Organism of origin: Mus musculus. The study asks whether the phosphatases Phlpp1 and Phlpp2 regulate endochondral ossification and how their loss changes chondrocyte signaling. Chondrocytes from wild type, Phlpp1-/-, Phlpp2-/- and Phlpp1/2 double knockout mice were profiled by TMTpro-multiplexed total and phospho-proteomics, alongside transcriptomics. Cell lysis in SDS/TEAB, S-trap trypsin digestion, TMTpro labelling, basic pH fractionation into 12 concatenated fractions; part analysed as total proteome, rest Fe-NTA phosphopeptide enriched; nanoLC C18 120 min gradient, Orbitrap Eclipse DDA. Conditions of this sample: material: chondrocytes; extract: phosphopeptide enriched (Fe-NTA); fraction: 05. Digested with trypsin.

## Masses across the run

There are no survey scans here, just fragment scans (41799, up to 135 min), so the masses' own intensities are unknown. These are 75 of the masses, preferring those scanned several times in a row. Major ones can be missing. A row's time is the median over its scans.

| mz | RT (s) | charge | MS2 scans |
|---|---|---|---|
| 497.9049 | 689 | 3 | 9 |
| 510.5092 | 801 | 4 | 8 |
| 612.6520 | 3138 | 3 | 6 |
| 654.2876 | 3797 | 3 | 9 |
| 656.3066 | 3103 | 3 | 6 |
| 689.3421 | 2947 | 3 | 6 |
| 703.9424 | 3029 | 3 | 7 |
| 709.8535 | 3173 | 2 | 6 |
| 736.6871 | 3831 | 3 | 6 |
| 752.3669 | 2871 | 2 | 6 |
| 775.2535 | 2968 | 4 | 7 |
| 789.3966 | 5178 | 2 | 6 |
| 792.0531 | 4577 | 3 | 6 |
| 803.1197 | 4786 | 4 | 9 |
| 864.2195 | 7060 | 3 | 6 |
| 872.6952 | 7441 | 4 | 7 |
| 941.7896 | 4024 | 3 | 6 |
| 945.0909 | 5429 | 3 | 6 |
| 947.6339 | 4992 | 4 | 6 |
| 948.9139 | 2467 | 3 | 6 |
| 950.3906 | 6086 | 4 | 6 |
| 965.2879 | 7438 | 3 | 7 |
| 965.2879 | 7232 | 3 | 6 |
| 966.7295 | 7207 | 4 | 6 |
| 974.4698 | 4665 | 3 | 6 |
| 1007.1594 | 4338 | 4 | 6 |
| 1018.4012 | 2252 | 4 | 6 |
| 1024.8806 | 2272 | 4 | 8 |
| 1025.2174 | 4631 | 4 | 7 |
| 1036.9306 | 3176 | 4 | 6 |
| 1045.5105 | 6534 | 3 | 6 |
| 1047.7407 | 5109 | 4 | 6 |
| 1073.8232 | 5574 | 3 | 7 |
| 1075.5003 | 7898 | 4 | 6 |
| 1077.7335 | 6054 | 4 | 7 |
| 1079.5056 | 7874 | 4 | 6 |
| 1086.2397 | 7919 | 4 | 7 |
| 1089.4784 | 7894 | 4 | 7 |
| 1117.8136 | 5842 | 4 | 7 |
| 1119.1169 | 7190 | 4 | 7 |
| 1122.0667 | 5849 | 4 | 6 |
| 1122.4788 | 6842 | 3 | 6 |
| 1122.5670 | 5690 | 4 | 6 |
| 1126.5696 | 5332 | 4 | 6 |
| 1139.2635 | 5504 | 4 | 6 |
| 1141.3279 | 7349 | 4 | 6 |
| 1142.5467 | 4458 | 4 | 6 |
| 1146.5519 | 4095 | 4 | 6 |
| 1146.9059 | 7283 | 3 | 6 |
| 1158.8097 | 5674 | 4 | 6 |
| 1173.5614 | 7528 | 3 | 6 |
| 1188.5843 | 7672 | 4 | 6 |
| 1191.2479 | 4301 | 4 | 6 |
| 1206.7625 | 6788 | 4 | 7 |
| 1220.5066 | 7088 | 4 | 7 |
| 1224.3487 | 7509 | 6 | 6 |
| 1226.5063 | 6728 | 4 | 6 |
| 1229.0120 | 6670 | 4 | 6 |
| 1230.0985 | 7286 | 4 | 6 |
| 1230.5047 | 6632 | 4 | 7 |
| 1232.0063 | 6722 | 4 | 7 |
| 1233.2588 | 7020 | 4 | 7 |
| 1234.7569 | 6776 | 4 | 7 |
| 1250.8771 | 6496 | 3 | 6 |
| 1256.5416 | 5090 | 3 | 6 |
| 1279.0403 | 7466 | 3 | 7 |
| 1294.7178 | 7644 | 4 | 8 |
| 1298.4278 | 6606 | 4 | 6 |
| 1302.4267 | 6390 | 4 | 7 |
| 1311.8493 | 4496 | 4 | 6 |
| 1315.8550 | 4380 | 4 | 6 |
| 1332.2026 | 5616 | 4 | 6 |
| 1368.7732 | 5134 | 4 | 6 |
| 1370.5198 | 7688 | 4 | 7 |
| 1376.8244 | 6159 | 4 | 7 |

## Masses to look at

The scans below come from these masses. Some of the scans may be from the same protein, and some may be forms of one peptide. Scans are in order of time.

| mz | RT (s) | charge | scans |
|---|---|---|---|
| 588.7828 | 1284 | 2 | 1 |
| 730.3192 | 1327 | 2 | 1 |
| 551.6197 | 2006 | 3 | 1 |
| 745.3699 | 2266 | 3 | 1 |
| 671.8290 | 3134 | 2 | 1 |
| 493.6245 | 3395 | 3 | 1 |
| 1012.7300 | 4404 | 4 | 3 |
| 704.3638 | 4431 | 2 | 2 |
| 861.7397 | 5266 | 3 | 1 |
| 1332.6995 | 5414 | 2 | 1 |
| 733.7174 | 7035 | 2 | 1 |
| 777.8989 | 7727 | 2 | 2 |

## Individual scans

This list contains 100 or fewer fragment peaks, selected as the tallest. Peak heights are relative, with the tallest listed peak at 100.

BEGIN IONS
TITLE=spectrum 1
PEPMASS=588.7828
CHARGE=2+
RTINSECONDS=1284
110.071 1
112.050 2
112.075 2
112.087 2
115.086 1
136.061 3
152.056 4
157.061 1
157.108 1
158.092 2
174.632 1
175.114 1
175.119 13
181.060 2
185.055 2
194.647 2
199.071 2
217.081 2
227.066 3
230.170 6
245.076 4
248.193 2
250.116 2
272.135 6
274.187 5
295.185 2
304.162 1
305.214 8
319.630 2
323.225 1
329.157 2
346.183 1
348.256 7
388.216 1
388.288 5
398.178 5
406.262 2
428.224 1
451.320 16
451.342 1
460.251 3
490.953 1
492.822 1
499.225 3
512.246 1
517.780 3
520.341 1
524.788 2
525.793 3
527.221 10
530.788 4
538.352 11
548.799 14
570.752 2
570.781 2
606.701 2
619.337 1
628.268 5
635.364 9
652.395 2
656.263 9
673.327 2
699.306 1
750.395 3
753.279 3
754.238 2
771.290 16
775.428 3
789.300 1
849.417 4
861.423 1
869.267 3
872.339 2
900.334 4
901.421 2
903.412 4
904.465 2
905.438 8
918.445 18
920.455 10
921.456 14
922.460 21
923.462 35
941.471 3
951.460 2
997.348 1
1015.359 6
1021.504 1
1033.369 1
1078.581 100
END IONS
Peak annotations: -
Top hit: no reliable match

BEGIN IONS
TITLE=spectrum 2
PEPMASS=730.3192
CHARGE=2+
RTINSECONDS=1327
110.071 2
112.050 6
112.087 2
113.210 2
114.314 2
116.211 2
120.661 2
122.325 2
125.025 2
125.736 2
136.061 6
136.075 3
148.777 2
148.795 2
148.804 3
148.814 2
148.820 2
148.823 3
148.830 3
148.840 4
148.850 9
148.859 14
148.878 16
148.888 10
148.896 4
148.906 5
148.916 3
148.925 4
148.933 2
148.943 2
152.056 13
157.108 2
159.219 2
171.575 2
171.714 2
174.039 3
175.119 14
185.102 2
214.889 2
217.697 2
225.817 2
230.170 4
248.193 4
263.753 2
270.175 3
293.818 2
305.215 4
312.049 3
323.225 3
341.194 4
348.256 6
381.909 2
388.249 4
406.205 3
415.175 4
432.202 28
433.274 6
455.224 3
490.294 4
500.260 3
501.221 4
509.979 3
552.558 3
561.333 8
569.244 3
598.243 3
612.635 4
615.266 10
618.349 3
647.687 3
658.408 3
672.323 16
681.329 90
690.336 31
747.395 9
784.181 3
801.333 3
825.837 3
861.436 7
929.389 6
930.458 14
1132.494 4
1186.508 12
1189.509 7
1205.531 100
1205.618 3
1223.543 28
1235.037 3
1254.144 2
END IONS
Peak annotations: 175.12 y1+ +R | 432.20 y3+ +PC[Carbamidomethyl] | 433.27 b1+ +[TMTpro]-Q | 490.29 b2+ +G | 561.33 b3+ +A | 618.35 b4+ +G | 747.40 b5+ +E | 861.44 b6+ +N | 157.11 y1-H2O+ | 415.18 y3-NH3+ | 501.22 y4-H3PO4+ | 615.27 y5-H3PO4+ | 801.33 y7-H3PO4+ | 929.39 y9-H3PO4+ | 930.46 b7-H3PO4+ | 681.33 prec-H3PO4++ | 112.09 Imm-R-NH3 | 305.22 tag ion
Top hit: [TMTpro]-QGAGENS[Phospho]PC[Carbamidomethyl]R, very strong, 99%
From: FAT atypical cadherin 1 (Fat1, A0A1L1SQU7)

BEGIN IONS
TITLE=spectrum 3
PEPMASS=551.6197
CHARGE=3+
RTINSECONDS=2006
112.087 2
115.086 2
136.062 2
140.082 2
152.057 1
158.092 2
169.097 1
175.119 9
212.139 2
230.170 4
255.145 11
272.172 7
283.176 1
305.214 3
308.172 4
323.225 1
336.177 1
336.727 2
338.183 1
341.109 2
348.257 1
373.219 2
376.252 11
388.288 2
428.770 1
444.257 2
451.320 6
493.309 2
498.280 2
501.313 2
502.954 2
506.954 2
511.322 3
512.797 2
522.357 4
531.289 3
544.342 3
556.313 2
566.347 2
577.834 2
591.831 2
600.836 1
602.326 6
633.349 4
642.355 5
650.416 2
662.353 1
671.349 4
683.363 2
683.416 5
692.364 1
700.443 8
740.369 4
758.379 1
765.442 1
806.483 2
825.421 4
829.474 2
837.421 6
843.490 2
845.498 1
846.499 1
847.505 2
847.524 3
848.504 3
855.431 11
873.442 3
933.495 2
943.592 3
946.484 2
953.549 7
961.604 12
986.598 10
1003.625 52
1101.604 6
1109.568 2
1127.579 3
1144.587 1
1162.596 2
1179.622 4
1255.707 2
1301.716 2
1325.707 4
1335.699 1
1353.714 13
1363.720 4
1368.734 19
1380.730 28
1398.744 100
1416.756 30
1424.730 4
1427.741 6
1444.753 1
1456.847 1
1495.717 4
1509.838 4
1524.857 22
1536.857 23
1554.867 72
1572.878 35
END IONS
Peak annotations: 175.12 y1+ +R | 272.17 y2+ +P | 373.22 y3+ +T | 444.26 y4+ +A | 531.29 y5+ +S | 602.33 y6+ +A | 376.25 b1+ +[TMTpro]-A | 544.34 b3+ +PA | 700.44 b4+ +R | 158.09 y1-NH3+ | 255.15 y2-NH3+ | 671.35 y7-H3PO4+ | 336.18 y7-H3PO4++ | 758.38 y8-H3PO4+ | 855.43 y9-H3PO4+ | 1179.62 y12-H3PO4+ | 683.42 b4-NH3+ | 953.55 b7-H3PO4+ | 512.80 b8-H3PO4++ | 556.31 b9-H3PO4++ | 591.83 b10-H3PO4++ | 642.36 b11-H3PO4++ | 348.26 a1+ | 112.09 Imm-R-NH3 | 305.21 tag ion
Top hit: [TMTpro]-APARPSS[Phospho]ASATPR, strong, 90% / [TMTpro]-APARPS[Phospho]SASATPR, very weak, 5%
From: Microtubule-associated protein 1S (Map1s, Q8C052)

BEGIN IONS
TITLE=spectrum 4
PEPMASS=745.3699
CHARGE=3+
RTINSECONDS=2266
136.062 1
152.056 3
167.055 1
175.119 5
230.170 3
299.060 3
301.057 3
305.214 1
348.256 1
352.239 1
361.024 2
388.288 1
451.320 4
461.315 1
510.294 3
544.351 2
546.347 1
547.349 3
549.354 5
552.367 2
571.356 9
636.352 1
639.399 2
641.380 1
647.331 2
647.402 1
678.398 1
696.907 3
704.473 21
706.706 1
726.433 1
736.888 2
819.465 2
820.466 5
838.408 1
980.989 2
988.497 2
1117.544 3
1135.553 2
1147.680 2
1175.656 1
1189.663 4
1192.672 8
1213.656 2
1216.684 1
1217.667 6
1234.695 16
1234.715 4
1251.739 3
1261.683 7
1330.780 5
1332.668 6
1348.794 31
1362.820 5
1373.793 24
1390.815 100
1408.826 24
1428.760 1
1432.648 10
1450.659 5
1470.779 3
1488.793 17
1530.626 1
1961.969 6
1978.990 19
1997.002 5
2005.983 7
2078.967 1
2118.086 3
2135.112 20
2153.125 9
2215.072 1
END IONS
Peak annotations: 175.12 y1+ +R | 704.47 y3+ +PK[TMTpro] | 510.29 y6++ +EAD | 461.32 b1+ +[TMTpro]-R | 1530.63 b10+ | 838.41 y12-H3PO4++ | 544.35 b2-H3PO4+ | 1117.54 b7-H3PO4+ | 1432.65 b10-H3PO4+ | 305.21 tag ion
Top hit: [TMTpro]-RT[Phospho]AEEEDEADPK[TMTpro]R, strong, 90%
From: Ptms protein (Ptms, Q66JR8)

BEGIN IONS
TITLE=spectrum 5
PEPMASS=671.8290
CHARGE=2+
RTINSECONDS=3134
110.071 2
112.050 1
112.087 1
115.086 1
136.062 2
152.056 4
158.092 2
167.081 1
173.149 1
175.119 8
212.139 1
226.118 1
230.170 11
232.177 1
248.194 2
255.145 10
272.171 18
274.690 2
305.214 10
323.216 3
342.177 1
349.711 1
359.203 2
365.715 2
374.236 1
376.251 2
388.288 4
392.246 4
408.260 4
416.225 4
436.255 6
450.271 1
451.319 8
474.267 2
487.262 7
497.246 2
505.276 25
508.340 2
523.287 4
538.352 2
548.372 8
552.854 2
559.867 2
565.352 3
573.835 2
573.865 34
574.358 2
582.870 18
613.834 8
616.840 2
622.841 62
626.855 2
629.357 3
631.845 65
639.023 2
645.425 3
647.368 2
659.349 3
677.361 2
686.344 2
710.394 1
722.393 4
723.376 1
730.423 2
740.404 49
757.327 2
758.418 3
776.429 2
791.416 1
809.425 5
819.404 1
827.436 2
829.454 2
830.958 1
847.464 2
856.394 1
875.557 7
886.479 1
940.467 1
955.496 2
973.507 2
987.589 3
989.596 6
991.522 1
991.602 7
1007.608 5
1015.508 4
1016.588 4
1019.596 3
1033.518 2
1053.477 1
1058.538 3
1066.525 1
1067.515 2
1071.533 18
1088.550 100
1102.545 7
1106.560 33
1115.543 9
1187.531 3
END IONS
Peak annotations: 175.12 y1+ +R | 272.17 y2+ +P | 359.20 y3+ +S | 416.23 y4+ +G | 487.26 y5+ +A | 740.40 y8+ +PGV | 436.26 b1+ +[TMTpro]-M | 757.33 b4+ +S[Phospho]PG | 856.39 b5+ +V | 158.09 y1-NH3+ | 255.15 y2-NH3+ | 342.18 y3-NH3+ | 722.39 y8-H2O+ | 723.38 y8-NH3+ | 809.43 y9-H3PO4+ | 505.28 b2-H3PO4+ | 659.35 b4-H3PO4+ | 758.42 b5-H3PO4+ | 829.45 b6-H3PO4+ | 886.48 b7-H3PO4+ | 973.51 b8-H3PO4+ | 1053.48 b8-H2O+ | 408.26 a1+ | 622.84 prec-H3PO4++ | 112.09 Imm-R-NH3 | 305.21 tag ion
Top hit: [TMTpro]-MS[Phospho]PGVAGSPR, very strong, 99%
From: Nuclear receptor coactivator 2 (Ncoa2, Q61026)

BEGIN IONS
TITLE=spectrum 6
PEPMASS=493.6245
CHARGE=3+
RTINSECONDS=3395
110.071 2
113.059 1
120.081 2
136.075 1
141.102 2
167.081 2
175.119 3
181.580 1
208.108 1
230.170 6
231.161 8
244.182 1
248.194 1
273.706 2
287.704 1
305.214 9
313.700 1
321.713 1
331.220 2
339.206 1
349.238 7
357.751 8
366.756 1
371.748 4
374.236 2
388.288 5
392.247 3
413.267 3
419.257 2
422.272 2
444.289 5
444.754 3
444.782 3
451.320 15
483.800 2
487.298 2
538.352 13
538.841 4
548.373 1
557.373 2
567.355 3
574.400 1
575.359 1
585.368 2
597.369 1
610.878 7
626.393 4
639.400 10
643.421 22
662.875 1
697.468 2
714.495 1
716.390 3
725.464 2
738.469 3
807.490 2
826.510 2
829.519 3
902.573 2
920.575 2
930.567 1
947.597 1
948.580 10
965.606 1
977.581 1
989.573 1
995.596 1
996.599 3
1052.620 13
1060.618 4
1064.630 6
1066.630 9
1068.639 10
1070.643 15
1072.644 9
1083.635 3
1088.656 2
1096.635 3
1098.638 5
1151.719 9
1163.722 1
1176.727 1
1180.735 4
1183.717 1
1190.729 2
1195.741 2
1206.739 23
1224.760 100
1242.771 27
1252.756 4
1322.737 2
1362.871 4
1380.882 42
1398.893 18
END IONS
Peak annotations: 451.32 y1+ +K[TMTpro] | 538.35 y2+ +S | 639.40 y3+ +T | 738.47 y4+ +V | 231.16 b1++ +[TMTpro]-R | 574.40 b2+ +I | 287.70 b2++ | 807.49 y5-H3PO4+ | 920.58 y6-H3PO4+ | 557.37 b2-NH3+ | 643.42 b3-H3PO4+ | 371.75 b4-H3PO4++ | 422.27 b5-H3PO4++ | 930.57 b6-H3PO4+ | 305.21 tag ion
Top hit: [TMTpro]-RIS[Phospho]VTSK[TMTpro], strong, 85% / [TMTpro]-RLS[Phospho]VTSK[TMTpro], very weak, 15%
From: TGF-beta-activated kinase 1 and MAP3K7-binding protein 3 (Tab3, Q571K4) (or a close relative)

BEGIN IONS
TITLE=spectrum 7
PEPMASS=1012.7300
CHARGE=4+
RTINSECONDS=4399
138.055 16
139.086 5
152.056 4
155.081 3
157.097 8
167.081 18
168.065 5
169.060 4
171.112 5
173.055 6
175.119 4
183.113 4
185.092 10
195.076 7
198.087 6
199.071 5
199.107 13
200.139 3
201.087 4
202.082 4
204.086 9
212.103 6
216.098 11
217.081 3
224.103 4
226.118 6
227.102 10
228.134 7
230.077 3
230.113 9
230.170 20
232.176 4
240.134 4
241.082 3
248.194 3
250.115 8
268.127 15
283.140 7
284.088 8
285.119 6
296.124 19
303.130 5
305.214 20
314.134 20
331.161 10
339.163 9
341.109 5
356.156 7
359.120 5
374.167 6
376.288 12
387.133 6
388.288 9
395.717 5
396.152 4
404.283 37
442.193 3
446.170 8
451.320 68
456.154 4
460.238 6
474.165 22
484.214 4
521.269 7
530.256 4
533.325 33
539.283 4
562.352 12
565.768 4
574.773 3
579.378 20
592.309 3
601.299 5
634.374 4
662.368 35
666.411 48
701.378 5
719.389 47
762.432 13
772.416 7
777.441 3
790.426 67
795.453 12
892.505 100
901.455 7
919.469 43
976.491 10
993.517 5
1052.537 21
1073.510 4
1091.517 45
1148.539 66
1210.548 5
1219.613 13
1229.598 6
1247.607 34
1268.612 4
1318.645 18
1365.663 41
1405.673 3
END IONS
Peak annotations: 451.32 y1+ +K[TMTpro] | 579.38 y2+ +Q | 666.41 y3+ +S | 795.45 y4+ +E | 892.51 y5+ +P | 1052.54 y6+ +C[Carbamidomethyl] | 1268.61 y8+ +SE | 1365.66 y9+ +P | 404.28 b1+ +[TMTpro]-V | 533.33 b2+ +E | 662.37 b3+ +E | 719.39 b4+ +G | 790.43 b5+ +A | 919.47 b6+ +E | 976.49 b7+ +G | 1091.52 b8+ +D | 1148.54 b9+ +G | 1247.61 b10+ +V | 1318.65 b11+ +A | 1405.67 b12+ +S | 562.35 y2-NH3+ | 777.44 y4-H2O+ | 701.38 b4-H2O+ | 772.42 b5-H2O+ | 901.46 b6-H2O+ | 1073.51 b8-H2O+ | 1229.60 b10-H2O+ | 376.29 a1+ | 634.37 a3+ | 762.43 a5+ | 1219.61 a10+ | 157.10 internal GV | 167.08 internal PS-H2O | 171.11 internal VA | 173.06 internal GD | 185.09 internal PS | 198.09 internal NT-H2O | 199.07 internal SE-H2O | 199.11 internal PT | 200.14 internal QV-CO | 201.09 internal AE | 202.08 internal SN | 212.10 internal TQ-H2O | 216.10 internal NT | 217.08 internal SE | 227.10 internal PE | 228.13 internal QV | 230.08 internal GDG | 230.11 internal TQ | 285.12 internal SNT-H2O | 296.12 internal PSE-H2O | 303.13 internal SNT | 314.13 internal PSE | 359.12 internal EGDG | 374.17 internal ASNT | 387.13 internal EC[Carbamidomethyl]P | 442.19 internal PESQ | 474.17 internal PSEC[Carbamidomethyl] | 305.21 tag ion
Top hit: [TMTpro]-VEEGAEGDGVASNTQVQASALS[Phospho]PTPSEC[Carbamidomethyl]PESQK[TMTpro], weak, 55% / [TMTpro]-VEEGAEGDGVASNTQVQASALSPT[Phospho]PSEC[Carbamidomethyl]PESQK[TMTpro], very weak, 15% / [TMTpro]-VEEGAEGDGVASNTQVQAS[Phospho]ALSPTPSEC[Carbamidomethyl]PESQK[TMTpro], very weak, 15% / [TMTpro]-VEEGAEGDGVASNT[Phospho]QVQASALSPTPSEC[Carbamidomethyl]PESQK[TMTpro], very weak, 10%
From: Opioid growth factor receptor (Ogfr, Q99PG2)

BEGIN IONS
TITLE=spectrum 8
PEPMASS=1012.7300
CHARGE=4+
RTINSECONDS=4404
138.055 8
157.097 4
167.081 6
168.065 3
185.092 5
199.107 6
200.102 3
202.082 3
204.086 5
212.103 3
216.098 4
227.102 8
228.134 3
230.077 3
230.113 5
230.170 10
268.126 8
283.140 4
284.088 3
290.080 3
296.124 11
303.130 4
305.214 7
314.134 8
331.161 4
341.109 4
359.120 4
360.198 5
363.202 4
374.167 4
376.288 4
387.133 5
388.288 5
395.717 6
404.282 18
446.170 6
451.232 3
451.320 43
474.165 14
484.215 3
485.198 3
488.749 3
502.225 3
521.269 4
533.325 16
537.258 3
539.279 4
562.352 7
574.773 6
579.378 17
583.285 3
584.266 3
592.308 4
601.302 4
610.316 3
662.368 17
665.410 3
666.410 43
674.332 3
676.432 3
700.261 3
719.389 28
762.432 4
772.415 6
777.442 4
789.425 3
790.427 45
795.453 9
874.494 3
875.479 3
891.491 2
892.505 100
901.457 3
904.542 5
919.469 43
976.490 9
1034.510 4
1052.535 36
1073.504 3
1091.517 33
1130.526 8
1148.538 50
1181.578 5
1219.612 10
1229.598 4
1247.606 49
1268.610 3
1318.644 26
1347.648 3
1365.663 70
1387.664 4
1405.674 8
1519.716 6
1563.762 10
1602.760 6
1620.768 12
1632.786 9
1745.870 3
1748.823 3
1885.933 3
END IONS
Peak annotations: 451.32 y1+ +K[TMTpro] | 579.38 y2+ +Q | 666.41 y3+ +S | 795.45 y4+ +E | 892.51 y5+ +P | 1052.54 y6+ +C[Carbamidomethyl] | 1181.58 y7+ +E | 1268.61 y8+ +S | 1365.66 y9+ +P | 1563.76 y11+ +PT | 404.28 b1+ +[TMTpro]-V | 533.33 b2+ +E | 662.37 b3+ +E | 719.39 b4+ +G | 790.43 b5+ +A | 919.47 b6+ +E | 976.49 b7+ +G | 1091.52 b8+ +D | 1148.54 b9+ +G | 1247.61 b10+ +V | 1318.64 b11+ +A | 1405.67 b12+ +S | 1519.72 b13+ +N | 1620.77 b14+ +T | 1748.82 b15+ +Q | 562.35 y2-NH3+ | 777.44 y4-H2O+ | 874.49 y5-H2O+ | 875.48 y5-NH3+ | 1347.65 y9-H2O+ | 674.33 y9-H2O++ | 1632.79 y12-H3PO4+ | 1745.87 y13-H3PO4+ | 772.42 b5-H2O+ | 901.46 b6-H2O+ | 1073.50 b8-H2O+ | 1130.53 b9-H2O+ | 1229.60 b10-H2O+ | 1387.66 b12-H2O+ | 1602.76 b14-H2O+ | 376.29 a1+ | 762.43 a5+ | 1219.61 a10+ | 157.10 internal GV | 167.08 internal PS-H2O | 185.09 internal PS | 199.11 internal PT | 200.10 internal QA | 202.08 internal SN | 212.10 internal TQ-H2O | 216.10 internal NT | 227.10 internal PE | 228.13 internal QV | 230.08 internal GDG | 230.11 internal TQ | 290.08 internal EC[Carbamidomethyl] | 296.12 internal PSE-H2O | 303.13 internal SNT | 314.13 internal PSE | 359.12 internal EGDG | 374.17 internal ASNT | 387.13 internal EC[Carbamidomethyl]P | 474.17 internal PSEC[Carbamidomethyl] | 700.26 internal PSEC[Carbamidomethyl]PE | 305.21 tag ion
Top hit: [TMTpro]-VEEGAEGDGVASNTQVQASALS[Phospho]PTPSEC[Carbamidomethyl]PESQK[TMTpro], strong, 90%
From: Opioid growth factor receptor (Ogfr, Q99PG2)

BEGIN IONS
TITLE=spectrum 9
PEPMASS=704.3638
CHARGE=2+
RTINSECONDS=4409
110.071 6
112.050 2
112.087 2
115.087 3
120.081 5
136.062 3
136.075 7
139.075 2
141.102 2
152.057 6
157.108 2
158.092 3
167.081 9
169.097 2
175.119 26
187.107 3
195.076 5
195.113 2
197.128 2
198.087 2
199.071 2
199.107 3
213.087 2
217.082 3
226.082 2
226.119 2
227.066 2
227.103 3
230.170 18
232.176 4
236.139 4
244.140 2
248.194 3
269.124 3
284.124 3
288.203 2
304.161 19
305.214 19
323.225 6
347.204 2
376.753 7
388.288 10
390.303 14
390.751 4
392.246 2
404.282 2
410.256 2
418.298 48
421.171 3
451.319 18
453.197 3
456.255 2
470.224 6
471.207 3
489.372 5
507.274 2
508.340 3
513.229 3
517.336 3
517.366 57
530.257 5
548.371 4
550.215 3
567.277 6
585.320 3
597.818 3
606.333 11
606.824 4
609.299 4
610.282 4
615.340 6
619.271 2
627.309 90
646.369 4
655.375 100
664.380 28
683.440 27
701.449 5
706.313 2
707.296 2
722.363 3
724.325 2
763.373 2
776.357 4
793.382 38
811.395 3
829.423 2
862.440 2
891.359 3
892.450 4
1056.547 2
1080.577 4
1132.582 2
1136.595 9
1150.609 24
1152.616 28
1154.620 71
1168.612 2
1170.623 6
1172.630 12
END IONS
Peak annotations: 175.12 y1+ +R | 304.16 y2+ +E | 530.26 y4+ +PE | 627.31 y5+ +P | 891.36 y7+ +PS[Phospho] | 418.30 b1+ +[TMTpro]-L | 517.37 b2+ +V | 157.11 y1-H2O+ | 158.09 y1-NH3+ | 513.23 y4-NH3+ | 609.30 y5-H2O+ | 610.28 y5-NH3+ | 793.38 y7-H3PO4+ | 892.45 y8-H3PO4+ | 683.44 b4-H3PO4+ | 390.30 a1+ | 489.37 a2+ | 655.38 prec-H3PO4++ | 195.11 internal PP | 197.13 internal VP | 199.11 internal PE-CO | 227.10 internal PE | 453.20 internal PPEE | 112.09 Imm-R-NH3 | 305.21 tag ion
Top hit: [TMTpro]-LVPS[Phospho]PPEER, very strong, 99%
From: Proline-rich protein 11 (Prr11, Q8BHE0)

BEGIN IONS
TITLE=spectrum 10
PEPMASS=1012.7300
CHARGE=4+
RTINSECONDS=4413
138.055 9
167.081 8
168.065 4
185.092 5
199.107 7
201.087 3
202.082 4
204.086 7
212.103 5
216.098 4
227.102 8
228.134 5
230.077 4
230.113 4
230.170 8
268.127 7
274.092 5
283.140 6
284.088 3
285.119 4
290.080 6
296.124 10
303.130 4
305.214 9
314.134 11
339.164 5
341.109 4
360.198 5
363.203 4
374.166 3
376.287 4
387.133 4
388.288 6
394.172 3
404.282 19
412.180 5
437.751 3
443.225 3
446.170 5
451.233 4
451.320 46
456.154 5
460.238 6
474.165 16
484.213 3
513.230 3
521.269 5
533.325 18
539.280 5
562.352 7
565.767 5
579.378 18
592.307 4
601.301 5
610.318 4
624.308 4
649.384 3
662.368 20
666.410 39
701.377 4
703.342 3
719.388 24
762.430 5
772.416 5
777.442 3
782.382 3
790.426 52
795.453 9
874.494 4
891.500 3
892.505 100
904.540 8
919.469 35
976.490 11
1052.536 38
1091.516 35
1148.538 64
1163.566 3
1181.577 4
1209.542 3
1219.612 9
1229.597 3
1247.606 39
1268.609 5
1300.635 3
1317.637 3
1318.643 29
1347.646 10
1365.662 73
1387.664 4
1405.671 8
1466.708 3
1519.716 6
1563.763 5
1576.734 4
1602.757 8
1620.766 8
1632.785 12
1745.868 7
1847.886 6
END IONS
The same precursor as scan 8 and at about the same time. Shared peaks include that scan's y3+, y4+, y5+, y6+, y7+, y8+, y9+ and y11+.
Peak annotations: 451.32 y1+ +K[TMTpro] | 579.38 y2+ +Q | 666.41 y3+ +S | 795.45 y4+ +E | 892.51 y5+ +P | 1052.54 y6+ +C[Carbamidomethyl] | 1181.58 y7+ +E | 1268.61 y8+ +S | 1365.66 y9+ +P | 1466.71 y10+ +T | 1563.76 y11+ +P | 782.38 y11++ | 404.28 b1+ +[TMTpro]-V | 533.33 b2+ +E | 662.37 b3+ +E | 719.39 b4+ +G | 790.43 b5+ +A | 919.47 b6+ +E | 976.49 b7+ +G | 1091.52 b8+ +D | 1148.54 b9+ +G | 1247.61 b10+ +V | 1318.64 b11+ +A | 1405.67 b12+ +S | 1519.72 b13+ +N | 1620.77 b14+ +T | 1847.89 b16+ +QV | 562.35 y2-NH3+ | 649.38 y3-NH3+ | 777.44 y4-H2O+ | 874.49 y5-H2O+ | 437.75 y5-H2O++ | 1163.57 y7-H2O+ | 1347.65 y9-H2O+ | 1632.79 y12-H3PO4+ | 1745.87 y13-H3PO4+ | 701.38 b4-H2O+ | 772.42 b5-H2O+ | 1229.60 b10-H2O+ | 1300.64 b11-H2O+ | 1387.66 b12-H2O+ | 1602.76 b14-H2O+ | 376.29 a1+ | 762.43 a5+ | 1219.61 a10+ | 167.08 internal PS-H2O | 185.09 internal PS | 199.11 internal PT | 201.09 internal AE | 202.08 internal SN | 212.10 internal TQ-H2O | 216.10 internal NT | 227.10 internal PE | 228.13 internal QV | 230.08 internal GDG | 230.11 internal TQ | 285.12 internal SNT-H2O | 290.08 internal EC[Carbamidomethyl] | 296.12 internal PSE-H2O | 303.13 internal SNT | 314.13 internal PSE | 374.17 internal ASNT | 387.13 internal EC[Carbamidomethyl]P | 443.23 internal NTQV | 474.17 internal PSEC[Carbamidomethyl] | 305.21 tag ion
Top hit: [TMTpro]-VEEGAEGDGVASNTQVQASALS[Phospho]PTPSEC[Carbamidomethyl]PESQK[TMTpro], strong, 95%
From: Opioid growth factor receptor (Ogfr, Q99PG2)

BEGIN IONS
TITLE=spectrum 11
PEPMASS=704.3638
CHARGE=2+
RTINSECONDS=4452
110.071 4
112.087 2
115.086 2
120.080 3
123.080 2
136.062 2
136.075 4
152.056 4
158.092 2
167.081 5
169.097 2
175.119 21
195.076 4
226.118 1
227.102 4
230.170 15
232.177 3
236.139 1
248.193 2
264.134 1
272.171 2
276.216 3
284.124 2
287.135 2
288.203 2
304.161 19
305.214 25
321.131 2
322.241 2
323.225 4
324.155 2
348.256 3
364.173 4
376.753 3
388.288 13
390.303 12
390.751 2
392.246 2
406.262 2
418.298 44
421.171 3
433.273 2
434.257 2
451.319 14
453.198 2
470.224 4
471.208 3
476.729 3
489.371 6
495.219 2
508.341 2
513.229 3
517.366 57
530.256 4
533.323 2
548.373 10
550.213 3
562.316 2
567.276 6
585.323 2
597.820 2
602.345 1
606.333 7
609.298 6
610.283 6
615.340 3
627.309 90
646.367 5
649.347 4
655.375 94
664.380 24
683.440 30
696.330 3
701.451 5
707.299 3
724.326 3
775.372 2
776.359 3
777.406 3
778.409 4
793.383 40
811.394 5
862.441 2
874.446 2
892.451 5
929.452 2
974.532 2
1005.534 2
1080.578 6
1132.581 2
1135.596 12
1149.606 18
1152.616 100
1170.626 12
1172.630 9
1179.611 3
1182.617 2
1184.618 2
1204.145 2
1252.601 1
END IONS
Same precursor as scan 9. Recurring here: scan 9's b1+, b2+, y1+, y2+, y4+ and y5+.
Peak annotations: 175.12 y1+ +R | 304.16 y2+ +E | 530.26 y4+ +PE | 627.31 y5+ +P | 418.30 b1+ +[TMTpro]-L | 517.37 b2+ +V | 158.09 y1-NH3+ | 287.14 y2-NH3+ | 513.23 y4-NH3+ | 609.30 y5-H2O+ | 610.28 y5-NH3+ | 696.33 y6-H3PO4+ | 793.38 y7-H3PO4+ | 892.45 y8-H3PO4+ | 683.44 b4-H3PO4+ | 390.30 a1+ | 489.37 a2+ | 655.38 prec-H3PO4++ | 227.10 internal PE | 324.16 internal PPE | 453.20 internal PPEE | 112.09 Imm-R-NH3 | 305.21 tag ion
Top hit: [TMTpro]-LVPS[Phospho]PPEER, very strong, 99%
From: Proline-rich protein 11 (Prr11, Q8BHE0)

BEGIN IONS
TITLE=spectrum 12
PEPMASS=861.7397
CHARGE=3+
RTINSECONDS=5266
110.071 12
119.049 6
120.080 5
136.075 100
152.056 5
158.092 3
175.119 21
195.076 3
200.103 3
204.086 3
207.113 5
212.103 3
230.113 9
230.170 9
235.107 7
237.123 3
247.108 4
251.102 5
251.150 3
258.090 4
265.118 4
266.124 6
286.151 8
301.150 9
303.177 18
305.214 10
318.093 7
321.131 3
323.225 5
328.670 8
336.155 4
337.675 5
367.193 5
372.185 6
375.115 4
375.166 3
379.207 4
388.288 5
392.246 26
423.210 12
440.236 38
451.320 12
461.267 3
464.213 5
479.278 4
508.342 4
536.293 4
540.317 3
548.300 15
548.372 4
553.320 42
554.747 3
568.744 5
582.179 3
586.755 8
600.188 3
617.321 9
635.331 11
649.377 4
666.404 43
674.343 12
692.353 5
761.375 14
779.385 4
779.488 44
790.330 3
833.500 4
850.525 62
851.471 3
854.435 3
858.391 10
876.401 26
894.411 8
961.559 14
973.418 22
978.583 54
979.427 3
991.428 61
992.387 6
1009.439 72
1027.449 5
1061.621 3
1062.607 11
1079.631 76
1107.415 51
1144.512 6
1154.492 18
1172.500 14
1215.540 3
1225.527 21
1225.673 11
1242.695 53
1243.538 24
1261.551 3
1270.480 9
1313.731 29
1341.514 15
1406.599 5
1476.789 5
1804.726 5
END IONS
Peak annotations: 175.12 y1+ +R | 303.18 y2+ +Q | 440.24 y3+ +H | 553.32 y4+ +L | 666.40 y5+ +L | 779.49 y6+ +L | 850.53 y7+ +A | 978.58 y8+ +Q | 1079.63 y9+ +T | 540.32 y9++ | 1242.70 y10+ +Y | 1313.73 y11+ +A | 1476.79 y12+ +Y | 392.25 b1+ +[TMTpro]-S | 479.28 b2+ +S | 790.33 b5+ +S[Phospho]SG | 992.39 b7+ +SD | 1107.42 b8+ +D | 1270.48 b9+ +Y | 1341.51 b10+ +A | 1804.73 b14+ | 158.09 y1-NH3+ | 286.15 y2-NH3+ | 423.21 y3-NH3+ | 536.29 y4-NH3+ | 649.38 y5-NH3+ | 833.50 y7-NH3+ | 961.56 y8-NH3+ | 1061.62 y9-H2O+ | 1062.61 y9-NH3+ | 1225.67 y10-NH3+ | 461.27 b2-H2O+ | 548.30 b3-H3PO4+ | 635.33 b4-H3PO4+ | 692.35 b5-H3PO4+ | 779.39 b6-H3PO4+ | 894.41 b7-H3PO4+ | 1009.44 b8-H3PO4+ | 1172.50 b9-H3PO4+ | 1243.54 b10-H3PO4+ | 1406.60 b11-H3PO4+ | 200.10 internal QA | 207.11 internal YA-CO | 212.10 internal TQ-H2O | 230.11 internal TQ | 235.11 internal YA | 237.12 internal YT-CO | 247.11 internal YT-H2O | 251.15 internal LH | 265.12 internal YT | 266.12 internal HQ | 301.15 internal TQA | 318.09 internal SDD | 336.16 internal AYT | 375.12 internal GSDD | 379.21 internal LHQ | 464.21 internal AYTQ | 110.07 Imm-H | 136.08 Imm-Y | 305.21 tag ion
Top hit: [TMTpro]-SSS[Phospho]SGSDDYAYTQALLLHQR, strong, 95%
From: TGF-beta-activated kinase 1 and MAP3K7-binding protein 3 (Tab3, Q571K4)

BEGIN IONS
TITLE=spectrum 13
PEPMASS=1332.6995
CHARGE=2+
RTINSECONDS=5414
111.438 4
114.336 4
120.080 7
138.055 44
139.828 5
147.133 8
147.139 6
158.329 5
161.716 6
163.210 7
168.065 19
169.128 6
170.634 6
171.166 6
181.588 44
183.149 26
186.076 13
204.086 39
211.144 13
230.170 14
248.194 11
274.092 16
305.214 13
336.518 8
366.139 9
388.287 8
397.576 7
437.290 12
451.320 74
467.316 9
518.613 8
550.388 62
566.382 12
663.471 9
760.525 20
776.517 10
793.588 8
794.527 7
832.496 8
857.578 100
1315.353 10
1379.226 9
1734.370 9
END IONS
Peak annotations: -
Top hit: unidentified

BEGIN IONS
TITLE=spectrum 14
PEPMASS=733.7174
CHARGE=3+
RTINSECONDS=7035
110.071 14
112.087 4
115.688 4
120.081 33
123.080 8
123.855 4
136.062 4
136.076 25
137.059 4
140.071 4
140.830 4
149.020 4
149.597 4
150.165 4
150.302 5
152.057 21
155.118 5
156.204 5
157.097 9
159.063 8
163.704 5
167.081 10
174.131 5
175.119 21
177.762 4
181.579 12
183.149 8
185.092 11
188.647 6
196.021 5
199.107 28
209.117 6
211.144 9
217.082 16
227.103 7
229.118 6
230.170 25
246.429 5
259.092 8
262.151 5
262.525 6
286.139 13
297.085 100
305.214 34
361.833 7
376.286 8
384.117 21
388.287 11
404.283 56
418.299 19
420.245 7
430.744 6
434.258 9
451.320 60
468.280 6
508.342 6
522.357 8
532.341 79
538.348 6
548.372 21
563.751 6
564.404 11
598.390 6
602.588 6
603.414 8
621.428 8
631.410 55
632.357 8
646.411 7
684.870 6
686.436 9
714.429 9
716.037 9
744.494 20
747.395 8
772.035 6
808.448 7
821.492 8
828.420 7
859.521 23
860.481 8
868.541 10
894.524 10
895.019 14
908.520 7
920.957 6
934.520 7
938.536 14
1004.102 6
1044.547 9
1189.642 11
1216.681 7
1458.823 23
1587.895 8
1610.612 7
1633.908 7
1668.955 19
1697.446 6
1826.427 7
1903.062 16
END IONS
Peak annotations: 297.09 y2+ +PT[Phospho] | 384.12 y3+ +S | 404.28 b1+ +[TMTpro]-V | 532.34 b2+ +Q | 631.41 b3+ +V | 744.49 b4+ +L | 859.52 b5+ +D | 1189.64 b8+ +TND | 1458.82 b10+ +LR | 1668.96 b12+ +PL | 908.52 b13++ +F | 1903.06 b14+ +S | 199.11 y2-H3PO4+ | 286.14 y3-H3PO4+ | 376.29 a1+ | 603.41 a3+ | 157.10 internal SP-CO | 167.08 internal SP-H2O | 183.15 internal PL-CO | 185.09 internal SP | 211.14 internal PL | 217.08 internal DT | 229.12 internal LD | 112.09 Imm-R-NH3 | 120.08 Imm-F | 305.21 tag ion
Top hit: [TMTpro]-VQVLDTNDLRPLFSPT[Phospho], strong, 95%
From: FAT atypical cadherin 1 (Fat1, A0A1L1SQU7)

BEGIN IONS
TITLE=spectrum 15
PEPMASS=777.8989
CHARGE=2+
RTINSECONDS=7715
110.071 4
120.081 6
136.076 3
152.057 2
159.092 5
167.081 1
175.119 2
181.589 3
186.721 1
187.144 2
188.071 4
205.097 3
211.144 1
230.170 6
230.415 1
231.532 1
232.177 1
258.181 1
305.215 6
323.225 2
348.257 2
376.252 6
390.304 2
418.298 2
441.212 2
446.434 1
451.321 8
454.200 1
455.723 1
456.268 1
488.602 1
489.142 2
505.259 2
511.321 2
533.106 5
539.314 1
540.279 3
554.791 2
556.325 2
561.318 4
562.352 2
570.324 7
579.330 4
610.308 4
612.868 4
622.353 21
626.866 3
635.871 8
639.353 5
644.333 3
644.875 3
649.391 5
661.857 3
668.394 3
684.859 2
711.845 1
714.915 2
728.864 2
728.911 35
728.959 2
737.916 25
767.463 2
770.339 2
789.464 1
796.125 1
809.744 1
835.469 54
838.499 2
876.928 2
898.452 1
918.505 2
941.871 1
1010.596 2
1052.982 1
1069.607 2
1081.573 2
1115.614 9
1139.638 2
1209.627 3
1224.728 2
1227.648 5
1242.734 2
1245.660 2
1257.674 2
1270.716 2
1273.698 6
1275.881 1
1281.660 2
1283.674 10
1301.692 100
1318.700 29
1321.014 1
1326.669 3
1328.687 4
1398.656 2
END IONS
Peak annotations: -
Top hit: no peptide assigned

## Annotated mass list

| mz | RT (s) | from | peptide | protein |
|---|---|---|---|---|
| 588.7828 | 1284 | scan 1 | not assigned | - |
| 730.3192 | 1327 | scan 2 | [TMTpro]-QGAGENS[Phospho]PC[Carbamidomethyl]R | Fat1 |
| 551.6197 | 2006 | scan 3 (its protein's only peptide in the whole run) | [TMTpro]-APARPSS[Phospho]ASATPR (site uncertain) | Map1s (rests on one peptide) |
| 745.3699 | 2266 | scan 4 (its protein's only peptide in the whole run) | [TMTpro]-RT[Phospho]AEEEDEADPK[TMTpro]R | Ptms (rests on one peptide) |
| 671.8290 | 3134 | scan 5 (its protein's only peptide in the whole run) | [TMTpro]-MS[Phospho]PGVAGSPR | Ncoa2 (rests on one peptide) |
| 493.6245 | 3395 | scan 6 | [TMTpro]-RIS[Phospho]VTSK[TMTpro] | Tab3 (or a close relative) |
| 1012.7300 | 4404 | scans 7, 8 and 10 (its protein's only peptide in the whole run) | [TMTpro]-VEEGAEGDGVASNTQVQASALS[Phospho]PTPSEC[Carbamidomethyl]PESQK[TMTpro] | Ogfr (rests on one peptide) |
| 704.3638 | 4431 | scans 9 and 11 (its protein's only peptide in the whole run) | [TMTpro]-LVPS[Phospho]PPEER | Prr11 (rests on one peptide) |
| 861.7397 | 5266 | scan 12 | [TMTpro]-SSS[Phospho]SGSDDYAYTQALLLHQR | Tab3 |
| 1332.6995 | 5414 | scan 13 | not assigned | - |
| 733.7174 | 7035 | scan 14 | [TMTpro]-VQVLDTNDLRPLFSPT[Phospho] | Fat1 |
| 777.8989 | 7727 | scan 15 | not assigned | - |

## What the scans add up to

- Scans 2 and 14: 2 peptides of FAT atypical cadherin 1 (Fat1, A0A1L1SQU7). These scans cover residues 138-153 and 4561-4570 of its 4645 residues.
- Scans 6 and 12: 2 peptides of TGF-beta-activated kinase 1 and MAP3K7-binding protein 3 (Tab3, Q571K4). These scans cover residues 508-527 and 647-653 of its 716 residues. 1 of the peptides could also come from a close relative.